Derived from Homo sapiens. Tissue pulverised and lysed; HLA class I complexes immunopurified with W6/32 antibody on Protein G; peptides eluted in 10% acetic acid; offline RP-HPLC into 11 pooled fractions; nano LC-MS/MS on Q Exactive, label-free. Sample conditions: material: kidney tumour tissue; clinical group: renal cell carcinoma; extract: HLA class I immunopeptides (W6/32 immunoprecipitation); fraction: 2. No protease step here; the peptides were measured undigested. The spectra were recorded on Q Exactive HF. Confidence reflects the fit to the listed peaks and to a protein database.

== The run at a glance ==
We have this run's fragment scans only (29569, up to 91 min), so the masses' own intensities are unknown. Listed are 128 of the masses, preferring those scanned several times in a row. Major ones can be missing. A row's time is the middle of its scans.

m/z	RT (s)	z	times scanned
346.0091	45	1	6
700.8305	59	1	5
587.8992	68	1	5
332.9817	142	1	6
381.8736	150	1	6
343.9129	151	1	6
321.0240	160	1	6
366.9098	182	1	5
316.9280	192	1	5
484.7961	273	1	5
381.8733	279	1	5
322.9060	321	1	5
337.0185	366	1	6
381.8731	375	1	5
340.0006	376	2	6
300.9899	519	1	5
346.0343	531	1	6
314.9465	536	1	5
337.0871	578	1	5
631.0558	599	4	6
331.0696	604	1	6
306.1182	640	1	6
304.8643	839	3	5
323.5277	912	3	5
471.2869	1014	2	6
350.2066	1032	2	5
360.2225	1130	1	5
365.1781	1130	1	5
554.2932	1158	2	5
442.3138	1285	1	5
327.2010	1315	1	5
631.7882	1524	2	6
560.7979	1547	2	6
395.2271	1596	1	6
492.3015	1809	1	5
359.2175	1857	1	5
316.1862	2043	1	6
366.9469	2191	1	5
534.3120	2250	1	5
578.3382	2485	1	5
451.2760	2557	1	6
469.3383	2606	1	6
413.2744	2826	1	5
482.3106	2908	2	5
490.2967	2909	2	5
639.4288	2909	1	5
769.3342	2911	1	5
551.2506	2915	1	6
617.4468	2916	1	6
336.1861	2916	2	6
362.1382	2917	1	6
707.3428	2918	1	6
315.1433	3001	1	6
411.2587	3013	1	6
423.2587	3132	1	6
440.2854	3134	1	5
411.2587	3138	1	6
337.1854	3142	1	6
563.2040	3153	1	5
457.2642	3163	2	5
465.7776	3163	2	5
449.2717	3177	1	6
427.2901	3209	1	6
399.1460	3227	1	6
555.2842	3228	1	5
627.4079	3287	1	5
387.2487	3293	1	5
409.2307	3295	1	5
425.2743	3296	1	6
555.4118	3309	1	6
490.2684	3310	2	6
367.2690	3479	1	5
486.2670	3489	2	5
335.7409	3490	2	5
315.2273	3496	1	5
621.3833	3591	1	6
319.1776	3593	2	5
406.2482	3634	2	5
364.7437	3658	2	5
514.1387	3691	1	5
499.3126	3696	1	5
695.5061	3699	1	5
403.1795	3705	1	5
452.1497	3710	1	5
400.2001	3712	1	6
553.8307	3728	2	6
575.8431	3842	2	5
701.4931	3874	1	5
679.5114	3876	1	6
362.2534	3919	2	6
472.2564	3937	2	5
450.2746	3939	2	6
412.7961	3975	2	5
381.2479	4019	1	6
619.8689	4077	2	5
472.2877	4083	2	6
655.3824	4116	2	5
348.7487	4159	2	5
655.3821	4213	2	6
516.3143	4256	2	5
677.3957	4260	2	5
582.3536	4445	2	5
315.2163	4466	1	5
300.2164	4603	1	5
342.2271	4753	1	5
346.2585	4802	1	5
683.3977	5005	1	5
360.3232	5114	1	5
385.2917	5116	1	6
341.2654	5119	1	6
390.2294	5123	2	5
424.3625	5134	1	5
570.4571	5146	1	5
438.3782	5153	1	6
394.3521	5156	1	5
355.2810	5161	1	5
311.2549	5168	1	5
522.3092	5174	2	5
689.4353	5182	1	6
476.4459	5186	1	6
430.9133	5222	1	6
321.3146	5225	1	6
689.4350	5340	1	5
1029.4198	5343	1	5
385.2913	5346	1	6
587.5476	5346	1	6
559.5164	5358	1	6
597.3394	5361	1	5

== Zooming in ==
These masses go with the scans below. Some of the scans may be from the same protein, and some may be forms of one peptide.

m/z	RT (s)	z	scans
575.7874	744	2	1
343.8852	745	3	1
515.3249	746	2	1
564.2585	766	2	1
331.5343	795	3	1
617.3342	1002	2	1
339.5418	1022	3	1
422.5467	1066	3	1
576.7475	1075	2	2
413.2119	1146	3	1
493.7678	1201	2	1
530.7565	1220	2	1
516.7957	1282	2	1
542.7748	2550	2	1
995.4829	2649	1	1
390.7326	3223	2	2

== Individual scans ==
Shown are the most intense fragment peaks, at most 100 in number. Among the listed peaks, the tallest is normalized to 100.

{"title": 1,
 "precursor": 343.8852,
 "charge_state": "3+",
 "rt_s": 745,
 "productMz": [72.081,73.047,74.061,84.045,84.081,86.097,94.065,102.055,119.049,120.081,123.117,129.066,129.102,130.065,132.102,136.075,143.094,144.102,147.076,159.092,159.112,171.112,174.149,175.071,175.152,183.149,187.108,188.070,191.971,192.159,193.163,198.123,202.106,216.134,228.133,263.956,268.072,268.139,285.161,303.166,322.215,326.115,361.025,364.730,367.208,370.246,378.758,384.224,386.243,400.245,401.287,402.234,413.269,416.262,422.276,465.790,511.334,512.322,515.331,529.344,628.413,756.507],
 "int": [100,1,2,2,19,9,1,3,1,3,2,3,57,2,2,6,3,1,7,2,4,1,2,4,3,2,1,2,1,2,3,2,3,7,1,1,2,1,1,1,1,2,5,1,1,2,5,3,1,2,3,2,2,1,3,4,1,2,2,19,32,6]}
Proposed peptide: VSSKVQRLL
Match probability: 99%
Runners-up: none
What each peak is: 72.08 (immonium V) | 84.05 (immonium Q-17) | 84.08 (immonium K-17) | 86.10 (immonium L/I) | 132.10 (y1) | 147.08 (internal SS-28) | 159.11 (a2) | 175.07 (internal SS) | 187.11 (b2) | 198.12 (internal SK-18) | 216.13 (internal SK) | 228.13 (internal VQ) | 303.17 (internal SSK) | 370.25 (y6-17(2+)) | 378.76 (y6(2+)) | 384.22 (b4-18) | 401.29 (y3) | 402.23 (b4) | 413.27 (y7-18(2+)) | 422.28 (y7(2+)) | 465.79 (y8(2+)) | 511.33 (y4-18) | 512.32 (y4-17) | 529.34 (y4) | 628.41 (y5) | 756.51 (y6)

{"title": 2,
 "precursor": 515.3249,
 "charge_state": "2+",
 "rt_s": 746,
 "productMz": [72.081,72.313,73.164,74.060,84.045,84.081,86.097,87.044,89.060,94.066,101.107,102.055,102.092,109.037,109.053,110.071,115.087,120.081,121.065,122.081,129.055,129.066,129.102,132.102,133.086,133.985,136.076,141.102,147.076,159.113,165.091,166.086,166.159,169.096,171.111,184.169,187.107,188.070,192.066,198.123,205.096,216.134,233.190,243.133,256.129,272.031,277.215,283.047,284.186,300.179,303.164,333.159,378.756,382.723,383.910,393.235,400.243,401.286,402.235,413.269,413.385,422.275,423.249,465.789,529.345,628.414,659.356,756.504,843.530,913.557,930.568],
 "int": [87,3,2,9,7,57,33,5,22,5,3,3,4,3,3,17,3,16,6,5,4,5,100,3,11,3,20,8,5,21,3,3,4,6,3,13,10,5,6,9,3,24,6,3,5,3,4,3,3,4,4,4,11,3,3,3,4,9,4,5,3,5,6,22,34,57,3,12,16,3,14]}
Same neutral mass as scan 1, at another charge and at about the same time. The peaks in common include scan 1's y1, y3, y4, y5, y6, y6(2+), y7(2+) and y8(2+).
Proposed peptide: VSSKVQRLL
Match probability: 99%
Runners-up: none
What each peak is: 72.08 (immonium V) | 84.05 (immonium Q-17) | 84.08 (immonium K-17) | 86.10 (immonium L/I) | 101.11 (immonium K) | 132.10 (y1) | 159.11 (a2) | 169.10 (b2-18) | 187.11 (b2) | 198.12 (internal SK-18) | 216.13 (internal SK) | 256.13 (b3-18) | 303.16 (internal SSK) | 378.76 (y6(2+)) | 393.24 (b7(2+)) | 401.29 (y3) | 402.24 (b4) | 413.27 (y7-18(2+)) | 422.28 (y7(2+)) | 465.79 (y8(2+)) | 529.35 (y4) | 628.41 (y5) | 756.50 (y6) | 843.53 (y7) | 913.56 (y8-17) | 930.57 (y8)

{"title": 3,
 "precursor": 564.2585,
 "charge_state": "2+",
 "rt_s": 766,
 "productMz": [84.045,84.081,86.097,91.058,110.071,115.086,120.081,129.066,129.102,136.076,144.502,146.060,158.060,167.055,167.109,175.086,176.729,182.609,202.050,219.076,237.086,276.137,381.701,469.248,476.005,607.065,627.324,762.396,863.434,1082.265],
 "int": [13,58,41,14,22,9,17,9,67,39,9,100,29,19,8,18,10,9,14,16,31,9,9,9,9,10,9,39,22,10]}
Proposed peptide: unknown

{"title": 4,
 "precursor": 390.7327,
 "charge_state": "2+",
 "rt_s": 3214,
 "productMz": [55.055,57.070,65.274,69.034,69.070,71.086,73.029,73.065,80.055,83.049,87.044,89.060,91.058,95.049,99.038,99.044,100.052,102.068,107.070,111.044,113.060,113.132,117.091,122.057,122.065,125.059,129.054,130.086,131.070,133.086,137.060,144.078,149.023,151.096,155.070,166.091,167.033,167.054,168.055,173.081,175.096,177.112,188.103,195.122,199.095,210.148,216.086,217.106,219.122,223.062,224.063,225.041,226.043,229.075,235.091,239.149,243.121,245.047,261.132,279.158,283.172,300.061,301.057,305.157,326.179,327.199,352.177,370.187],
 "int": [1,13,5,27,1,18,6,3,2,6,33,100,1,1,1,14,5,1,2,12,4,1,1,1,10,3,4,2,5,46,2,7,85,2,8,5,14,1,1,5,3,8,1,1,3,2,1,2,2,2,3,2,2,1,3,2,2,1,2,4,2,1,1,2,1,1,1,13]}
Proposed peptide: unknown

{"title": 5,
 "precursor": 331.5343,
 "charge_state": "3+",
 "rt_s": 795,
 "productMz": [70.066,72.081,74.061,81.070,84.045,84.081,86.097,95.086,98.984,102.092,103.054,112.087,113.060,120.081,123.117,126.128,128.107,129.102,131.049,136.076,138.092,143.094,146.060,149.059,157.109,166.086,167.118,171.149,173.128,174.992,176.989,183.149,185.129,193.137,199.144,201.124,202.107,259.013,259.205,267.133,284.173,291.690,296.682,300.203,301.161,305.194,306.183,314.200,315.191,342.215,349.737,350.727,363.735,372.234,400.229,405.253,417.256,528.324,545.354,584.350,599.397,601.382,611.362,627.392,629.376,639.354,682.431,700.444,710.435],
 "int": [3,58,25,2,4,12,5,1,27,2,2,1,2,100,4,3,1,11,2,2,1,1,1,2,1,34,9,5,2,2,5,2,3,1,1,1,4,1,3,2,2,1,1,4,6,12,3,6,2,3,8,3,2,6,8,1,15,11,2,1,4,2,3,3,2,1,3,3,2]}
Proposed peptide: RSGVKVVTF
Match probability: 99%
Runners-up: none
What each peak is: 72.08 (immonium V) | 74.06 (immonium T) | 84.08 (immonium K-17) | 112.09 (immonium R-17) | 120.08 (immonium F) | 166.09 (y1) | 171.15 (internal VV-28) | 173.13 (internal VT-28) | 199.14 (internal VV) | 201.12 (internal VT) | 267.13 (y2) | 301.16 (b3) | 305.19 (b6-18(2+)) | 314.20 (b6(2+)) | 363.74 (b7(2+)) | 372.23 (a4) | 400.23 (b4) | 405.25 (b8-18(2+)) | 528.32 (b5) | 599.40 (a6) | 627.39 (b6)

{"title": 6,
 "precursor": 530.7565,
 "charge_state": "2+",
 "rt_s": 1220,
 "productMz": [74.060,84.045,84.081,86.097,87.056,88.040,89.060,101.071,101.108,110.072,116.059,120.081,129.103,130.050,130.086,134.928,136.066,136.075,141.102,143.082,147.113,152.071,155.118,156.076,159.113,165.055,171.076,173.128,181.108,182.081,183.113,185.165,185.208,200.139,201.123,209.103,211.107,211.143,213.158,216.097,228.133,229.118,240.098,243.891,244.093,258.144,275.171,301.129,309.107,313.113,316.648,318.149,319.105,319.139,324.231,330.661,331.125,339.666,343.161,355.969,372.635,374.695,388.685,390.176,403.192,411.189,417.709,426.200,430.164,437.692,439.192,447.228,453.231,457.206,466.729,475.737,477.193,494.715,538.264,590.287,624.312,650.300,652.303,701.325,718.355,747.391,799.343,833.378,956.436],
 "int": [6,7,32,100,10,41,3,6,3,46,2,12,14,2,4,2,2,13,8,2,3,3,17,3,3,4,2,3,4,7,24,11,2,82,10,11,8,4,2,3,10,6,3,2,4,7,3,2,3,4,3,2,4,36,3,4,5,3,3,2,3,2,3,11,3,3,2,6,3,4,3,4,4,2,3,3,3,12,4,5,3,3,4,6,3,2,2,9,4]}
Proposed peptide: NLDQSLAHY
Match probability: 99%
Runners-up: none
What each peak is: 84.05 (immonium Q-17) | 86.10 (immonium L/I) | 87.06 (a1) | 88.04 (immonium D) | 101.07 (immonium Q) | 110.07 (immonium H) | 136.08 (immonium Y) | 173.13 (internal SL-28) | 181.11 (internal AH-28) | 182.08 (y1) | 183.11 (internal SL-18) | 200.14 (a2) | 201.12 (internal SL) | 209.10 (internal AH) | 211.11 (b2-17) | 216.10 (internal QS) | 228.13 (b2) | 229.12 (internal LD) | 244.09 (internal DQ) | 301.13 (y2-18) | 313.11 (internal DQS-18) | 319.14 (y2) | 331.13 (internal DQS) | 343.16 (b3) | 390.18 (y3) | 590.29 (y5) | 701.33 (y6-17) | 718.36 (y6) | 833.38 (y7)

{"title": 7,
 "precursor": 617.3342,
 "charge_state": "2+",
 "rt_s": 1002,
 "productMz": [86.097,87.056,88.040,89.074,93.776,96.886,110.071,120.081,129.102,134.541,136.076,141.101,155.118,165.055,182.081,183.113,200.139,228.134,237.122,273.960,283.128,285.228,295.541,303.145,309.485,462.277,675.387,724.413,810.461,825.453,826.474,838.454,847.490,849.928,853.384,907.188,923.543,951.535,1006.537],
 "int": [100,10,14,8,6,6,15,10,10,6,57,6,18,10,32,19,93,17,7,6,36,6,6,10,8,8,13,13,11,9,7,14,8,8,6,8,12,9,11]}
Proposed peptide: NIYRKYITY
Match probability: 99%
Runners-up: none
What each peak is: 86.10 (immonium L/I) | 87.06 (a1) | 136.08 (immonium Y) | 182.08 (y1) | 200.14 (a2) | 228.13 (b2) | 283.13 (y2) | 675.39 (b5) | 810.46 (a6) | 825.45 (y6-18) | 838.45 (b6) | 923.54 (a7) | 951.54 (b7) | 1006.54 (y7)

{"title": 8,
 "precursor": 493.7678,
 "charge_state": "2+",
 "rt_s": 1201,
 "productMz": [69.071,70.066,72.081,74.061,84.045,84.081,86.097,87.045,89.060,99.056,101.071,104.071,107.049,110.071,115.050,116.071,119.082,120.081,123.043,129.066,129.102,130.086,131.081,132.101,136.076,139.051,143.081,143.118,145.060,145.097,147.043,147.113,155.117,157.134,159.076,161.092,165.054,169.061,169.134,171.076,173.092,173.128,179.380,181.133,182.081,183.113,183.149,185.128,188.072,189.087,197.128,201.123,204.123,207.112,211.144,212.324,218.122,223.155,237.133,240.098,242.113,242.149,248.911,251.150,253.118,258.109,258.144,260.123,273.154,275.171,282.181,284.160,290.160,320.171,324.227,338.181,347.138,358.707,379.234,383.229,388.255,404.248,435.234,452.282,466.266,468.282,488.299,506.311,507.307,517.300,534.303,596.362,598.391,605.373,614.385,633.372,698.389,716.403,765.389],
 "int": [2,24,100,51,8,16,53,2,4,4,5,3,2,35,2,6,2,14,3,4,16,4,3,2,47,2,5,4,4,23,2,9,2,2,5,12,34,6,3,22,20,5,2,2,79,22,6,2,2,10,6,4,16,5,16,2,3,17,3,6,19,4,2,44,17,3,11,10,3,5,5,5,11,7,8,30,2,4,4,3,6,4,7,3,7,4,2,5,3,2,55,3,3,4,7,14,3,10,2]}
Proposed peptide: HLSPVVTAY
Match probability: 99%
Runners-up: none
What each peak is: 70.07 (immonium P) | 72.08 (immonium V) | 74.06 (immonium T) | 86.10 (immonium L/I) | 110.07 (immonium H) | 136.08 (immonium Y) | 145.10 (internal TA-28) | 169.13 (internal PV-28) | 173.09 (internal TA) | 173.13 (internal LS-28) | 182.08 (y1) | 183.11 (internal LS-18) | 197.13 (internal PV) | 201.12 (internal LS) | 218.12 (b4(2+)) | 223.16 (a2) | 251.15 (b2) | 253.12 (y2) | 284.16 (internal SPV) | 320.17 (b3-18) | 338.18 (b3) | 358.71 (b7-18(2+)) | 383.23 (internal SPVV) | 435.23 (b4) | 468.28 (internal PVVTA) | 506.31 (a5) | 534.30 (b5) | 605.37 (a6) | 633.37 (b6) | 716.40 (b7-18)

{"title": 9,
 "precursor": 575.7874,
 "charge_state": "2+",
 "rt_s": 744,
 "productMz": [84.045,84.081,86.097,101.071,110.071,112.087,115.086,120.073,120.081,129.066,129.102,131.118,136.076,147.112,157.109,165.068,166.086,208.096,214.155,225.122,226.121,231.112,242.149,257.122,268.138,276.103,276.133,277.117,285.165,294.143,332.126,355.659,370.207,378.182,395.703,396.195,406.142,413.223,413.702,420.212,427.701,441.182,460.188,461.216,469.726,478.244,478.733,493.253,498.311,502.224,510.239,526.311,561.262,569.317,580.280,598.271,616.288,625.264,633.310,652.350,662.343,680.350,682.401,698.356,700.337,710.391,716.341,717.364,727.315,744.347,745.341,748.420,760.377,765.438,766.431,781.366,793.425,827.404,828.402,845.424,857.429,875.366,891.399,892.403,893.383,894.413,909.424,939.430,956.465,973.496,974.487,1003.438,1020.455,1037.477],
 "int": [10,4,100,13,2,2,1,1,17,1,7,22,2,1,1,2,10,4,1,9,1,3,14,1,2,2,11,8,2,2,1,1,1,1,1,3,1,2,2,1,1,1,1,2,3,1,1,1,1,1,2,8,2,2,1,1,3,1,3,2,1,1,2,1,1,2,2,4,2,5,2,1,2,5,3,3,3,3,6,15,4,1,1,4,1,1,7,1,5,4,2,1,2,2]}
Proposed peptide: IQQRPSM[Oxidation]QF
Match probability: 99%
Runners-up: none
What each peak is: 84.05 (immonium Q-17) | 86.10 (immonium L/I) | 101.07 (immonium Q) | 112.09 (immonium R-17) | 120.08 (immonium F) | 166.09 (y1) | 214.16 (a2) | 225.12 (b2-17) | 242.15 (b2) | 257.12 (internal QQ) | 276.10 (internal M[Oxidation]Q) | 276.13 (y2-18) | 277.12 (y2-17) | 285.17 (internal QR) | 294.14 (y2) | 332.13 (internal PSM[Oxidation]) | 370.21 (b3) | 413.22 (internal QQR) | 420.21 (b7-18(2+)) | 441.18 (y3) | 460.19 (internal PSM[Oxidation]Q) | 493.25 (b8(2+)) | 498.31 (a4) | 510.24 (y8-18(2+)) | 526.31 (b4) | 561.26 (y5-64) | 625.26 (y5) | 682.40 (a6) | 710.39 (b6) | 717.36 (y6-64) | 781.37 (y6) | 793.43 (b7-64) | 845.42 (y7-64) | 857.43 (b7) | 892.40 (y7-17) | 909.42 (y7) | 1020.46 (y8-17) | 1037.48 (y8)

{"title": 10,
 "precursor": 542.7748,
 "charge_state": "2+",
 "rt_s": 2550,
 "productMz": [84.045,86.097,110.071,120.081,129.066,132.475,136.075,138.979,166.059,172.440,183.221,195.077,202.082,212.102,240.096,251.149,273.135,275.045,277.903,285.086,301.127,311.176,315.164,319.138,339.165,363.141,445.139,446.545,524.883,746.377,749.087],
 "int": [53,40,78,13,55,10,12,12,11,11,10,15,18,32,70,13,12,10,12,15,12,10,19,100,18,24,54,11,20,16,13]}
Proposed peptide: [Gln->pyro-Glu]-QQVSNLIHY
Match probability: 90%
Runners-up: none
What each peak is: 84.05 (a1) | 86.10 (immonium L/I) | 110.07 (immonium H) | 136.08 (immonium Y) | 202.08 (internal SN) | 212.10 (a2) | 240.10 (b2) | 251.15 (internal IH) | 301.13 (y2-18) | 311.18 (a3) | 315.16 (internal QVS) | 319.14 (y2) | 339.17 (b3) | 746.38 (y6)

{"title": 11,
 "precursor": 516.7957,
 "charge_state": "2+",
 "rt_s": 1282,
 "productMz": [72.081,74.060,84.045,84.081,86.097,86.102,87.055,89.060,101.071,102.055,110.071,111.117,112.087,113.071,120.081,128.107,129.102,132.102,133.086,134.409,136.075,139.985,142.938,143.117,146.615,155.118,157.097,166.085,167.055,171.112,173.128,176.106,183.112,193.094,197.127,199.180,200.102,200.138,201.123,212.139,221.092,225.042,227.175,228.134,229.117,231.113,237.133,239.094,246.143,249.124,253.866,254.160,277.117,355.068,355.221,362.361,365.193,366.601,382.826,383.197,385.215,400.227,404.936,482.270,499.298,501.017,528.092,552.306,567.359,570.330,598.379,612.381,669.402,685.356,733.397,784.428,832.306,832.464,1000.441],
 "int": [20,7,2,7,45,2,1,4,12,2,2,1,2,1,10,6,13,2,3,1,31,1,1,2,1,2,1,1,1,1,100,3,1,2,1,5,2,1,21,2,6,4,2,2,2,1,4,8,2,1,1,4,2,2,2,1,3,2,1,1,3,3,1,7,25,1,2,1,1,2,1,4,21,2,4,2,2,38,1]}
Proposed peptide: TVYGLPRQV
Match probability: 99%
Runners-up: none
What each peak is: 72.08 (immonium V) | 74.06 (a1) | 84.05 (immonium Q-17) | 86.10 (immonium L/I) | 101.07 (immonium Q) | 112.09 (immonium R-17) | 136.08 (immonium Y) | 143.12 (internal GL-28) | 171.11 (internal GL) | 173.13 (a2) | 183.11 (b2-18) | 193.09 (internal YG-28) | 201.12 (b2) | 221.09 (internal YG) | 228.13 (y2-18) | 229.12 (y2-17) | 246.14 (y2) | 254.16 (internal PR) | 385.22 (y3-17) | 482.27 (y4-17) | 499.30 (y4) | 612.38 (y5) | 669.40 (y6) | 832.46 (y7)

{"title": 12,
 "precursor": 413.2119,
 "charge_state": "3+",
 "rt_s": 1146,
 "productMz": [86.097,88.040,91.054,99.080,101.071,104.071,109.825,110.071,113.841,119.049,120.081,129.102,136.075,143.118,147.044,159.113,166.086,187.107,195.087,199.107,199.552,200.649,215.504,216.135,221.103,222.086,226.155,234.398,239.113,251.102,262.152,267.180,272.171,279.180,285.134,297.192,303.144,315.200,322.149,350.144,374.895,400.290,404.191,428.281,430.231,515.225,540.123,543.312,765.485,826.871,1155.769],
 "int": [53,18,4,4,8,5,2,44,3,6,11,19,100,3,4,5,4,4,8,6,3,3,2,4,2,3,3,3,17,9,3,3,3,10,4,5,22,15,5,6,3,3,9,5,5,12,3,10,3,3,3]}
Proposed peptide: KSVIDYQTHF
Match probability: 99%
Runners-up: none
What each peak is: 86.10 (immonium L/I) | 88.04 (immonium D) | 101.07 (immonium Q) | 110.07 (immonium H) | 120.08 (immonium F) | 136.08 (immonium Y) | 159.11 (internal SV-28) | 166.09 (y1) | 187.11 (internal SV) | 199.11 (b2-17) | 216.14 (b2) | 221.10 (internal TH-18) | 239.11 (internal TH) | 285.13 (y2-18) | 297.19 (b3-18) | 303.14 (y2) | 315.20 (b3) | 400.29 (a4) | 404.19 (y3) | 428.28 (b4) | 515.23 (y4-17) | 543.31 (b5)

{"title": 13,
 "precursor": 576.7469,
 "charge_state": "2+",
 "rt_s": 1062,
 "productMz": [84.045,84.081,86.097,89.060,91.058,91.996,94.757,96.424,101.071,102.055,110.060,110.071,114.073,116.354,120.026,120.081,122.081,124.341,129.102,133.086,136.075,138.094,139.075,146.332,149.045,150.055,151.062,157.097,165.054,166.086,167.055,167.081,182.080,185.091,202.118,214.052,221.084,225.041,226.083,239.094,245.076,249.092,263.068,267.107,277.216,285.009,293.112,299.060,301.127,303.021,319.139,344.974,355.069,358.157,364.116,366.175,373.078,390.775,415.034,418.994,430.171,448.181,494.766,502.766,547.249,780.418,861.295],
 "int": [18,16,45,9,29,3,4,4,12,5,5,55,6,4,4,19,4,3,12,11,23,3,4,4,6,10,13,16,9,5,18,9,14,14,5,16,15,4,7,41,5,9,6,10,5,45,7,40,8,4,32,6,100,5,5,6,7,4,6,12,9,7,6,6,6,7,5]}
Proposed peptide: TM[Oxidation]DELVEHY
Match probability: 99%
Runners-up: none
What each peak is: 84.05 (immonium E-18) | 86.10 (immonium L/I) | 102.06 (immonium E) | 110.07 (immonium H) | 136.08 (immonium Y) | 182.08 (y1) | 185.09 (b2-64) | 249.09 (b2) | 301.13 (y2-18) | 319.14 (y2) | 358.16 (internal DEL) | 364.12 (b3) | 366.18 (internal VEH) | 430.17 (y3-18) | 448.18 (y3) | 547.25 (y4)

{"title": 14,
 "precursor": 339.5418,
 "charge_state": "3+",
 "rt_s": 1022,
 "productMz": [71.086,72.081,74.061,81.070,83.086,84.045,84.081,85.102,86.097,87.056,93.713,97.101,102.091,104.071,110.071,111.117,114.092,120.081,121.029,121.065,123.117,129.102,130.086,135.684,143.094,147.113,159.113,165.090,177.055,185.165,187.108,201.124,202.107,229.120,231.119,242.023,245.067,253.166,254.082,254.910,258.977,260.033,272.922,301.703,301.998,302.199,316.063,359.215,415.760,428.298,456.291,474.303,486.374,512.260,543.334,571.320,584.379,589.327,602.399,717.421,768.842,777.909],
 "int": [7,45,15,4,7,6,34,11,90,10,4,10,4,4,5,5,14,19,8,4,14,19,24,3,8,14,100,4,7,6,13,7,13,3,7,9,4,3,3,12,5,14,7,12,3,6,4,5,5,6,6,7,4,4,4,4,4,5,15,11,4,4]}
Proposed peptide: SVLDVRSLK
Match probability: 95%
Runners-up: none
What each peak is: 72.08 (immonium V) | 74.06 (y1(2+)) | 84.08 (immonium K-17) | 86.10 (immonium L/I) | 129.10 (y1-18) | 130.09 (y1-17) | 147.11 (y1) | 159.11 (a2) | 187.11 (b2) | 201.12 (internal SL) | 229.12 (internal LD) | 301.70 (y5(2+)) | 359.22 (y6(2+)) | 415.76 (y7(2+)) | 456.29 (y8-18(2+)) | 584.38 (y5-18) | 602.40 (y5) | 717.42 (y6)

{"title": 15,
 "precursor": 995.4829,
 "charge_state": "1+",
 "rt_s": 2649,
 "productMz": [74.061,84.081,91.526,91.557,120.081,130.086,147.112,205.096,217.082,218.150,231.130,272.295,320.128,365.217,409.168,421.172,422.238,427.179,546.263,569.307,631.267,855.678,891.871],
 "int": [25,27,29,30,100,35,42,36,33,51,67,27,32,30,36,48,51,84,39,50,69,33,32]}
Proposed peptide: [Gln->pyro-Glu]-QVTDFGFAK
Match probability: 99%
Runners-up: none
What each peak is: 74.06 (immonium T) | 84.08 (immonium K-17) | 120.08 (immonium F) | 147.11 (y1) | 205.10 (internal FG) | 217.08 (internal TD) | 218.15 (y2) | 365.22 (y3) | 409.17 (b4-18) | 421.17 (internal TDFG) | 422.24 (y4) | 427.18 (b4) | 569.31 (y5) | 631.27 (b6)

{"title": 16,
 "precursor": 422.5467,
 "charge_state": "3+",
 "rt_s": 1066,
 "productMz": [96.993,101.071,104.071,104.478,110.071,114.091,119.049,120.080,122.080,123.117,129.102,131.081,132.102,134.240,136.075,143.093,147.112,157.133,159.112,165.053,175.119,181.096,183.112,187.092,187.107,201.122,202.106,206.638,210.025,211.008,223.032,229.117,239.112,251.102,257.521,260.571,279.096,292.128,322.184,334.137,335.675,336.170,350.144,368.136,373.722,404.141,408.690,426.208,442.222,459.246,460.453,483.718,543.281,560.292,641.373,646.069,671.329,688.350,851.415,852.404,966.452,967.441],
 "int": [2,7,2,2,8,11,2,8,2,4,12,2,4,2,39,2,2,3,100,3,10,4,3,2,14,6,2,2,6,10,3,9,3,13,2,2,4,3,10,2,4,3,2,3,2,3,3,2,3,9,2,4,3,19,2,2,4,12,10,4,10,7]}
Proposed peptide: SVIDYQTHFR
Match probability: 99%
Runners-up: none
What each peak is: 101.07 (immonium Q) | 110.07 (immonium H) | 120.08 (immonium F) | 136.08 (immonium Y) | 159.11 (a2) | 175.12 (y1) | 187.11 (b2) | 201.12 (internal ID-28) | 229.12 (internal ID) | 239.11 (internal TH) | 251.10 (internal DY-28) | 279.10 (internal DY) | 292.13 (internal YQ) | 322.18 (y2) | 335.68 (y5-18(2+)) | 336.17 (y5-17(2+)) | 426.21 (y6(2+)) | 442.22 (y3-17) | 459.25 (y3) | 483.72 (y7(2+)) | 560.29 (y4) | 671.33 (y5-17) | 688.35 (y5) | 851.42 (y6) | 966.45 (y7)

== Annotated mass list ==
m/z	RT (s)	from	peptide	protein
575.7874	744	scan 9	IQQRPSM[Oxidation]QF	ZYG11B
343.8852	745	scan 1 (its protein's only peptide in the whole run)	VSSKVQRLL	ARHGAP10 (rests on one peptide)
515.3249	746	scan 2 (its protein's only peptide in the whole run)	VSSKVQRLL	ARHGAP10 (rests on one peptide)
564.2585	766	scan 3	unlabelled	-
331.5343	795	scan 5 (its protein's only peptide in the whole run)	RSGVKVVTF	C1QC (rests on one peptide)
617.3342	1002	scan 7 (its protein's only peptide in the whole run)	NIYRKYITY	DNAH5 (rests on one peptide)
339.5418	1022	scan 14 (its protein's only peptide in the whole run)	SVLDVRSLK	WDR53 (rests on one peptide)
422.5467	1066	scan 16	SVIDYQTHFR	TMED7
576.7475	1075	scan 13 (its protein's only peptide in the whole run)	TM[Oxidation]DELVEHY	NCK2 (rests on one peptide)
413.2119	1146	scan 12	KSVIDYQTHF	TMED7
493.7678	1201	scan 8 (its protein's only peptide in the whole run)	HLSPVVTAY	AGXT2 (rests on one peptide)
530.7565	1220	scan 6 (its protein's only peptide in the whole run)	NLDQSLAHY	VAV1 (rests on one peptide)
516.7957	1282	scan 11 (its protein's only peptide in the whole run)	TVYGLPRQV	CNN1 (rests on one peptide)
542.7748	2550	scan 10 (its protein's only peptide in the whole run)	[Gln->pyro-Glu]-QQVSNLIHY	NCEH1 (rests on one peptide)
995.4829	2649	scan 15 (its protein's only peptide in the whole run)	[Gln->pyro-Glu]-QVTDFGFAK	PRKACA (or a close relative) (rests on one peptide)
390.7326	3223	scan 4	unlabelled	-

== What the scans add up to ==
- Scans 12 and 16: 2 peptides of Transmembrane emp24 domain-containing protein 7 (TMED7, Q9Y3B3). These scans cover residues 159-169 of its 224 residues.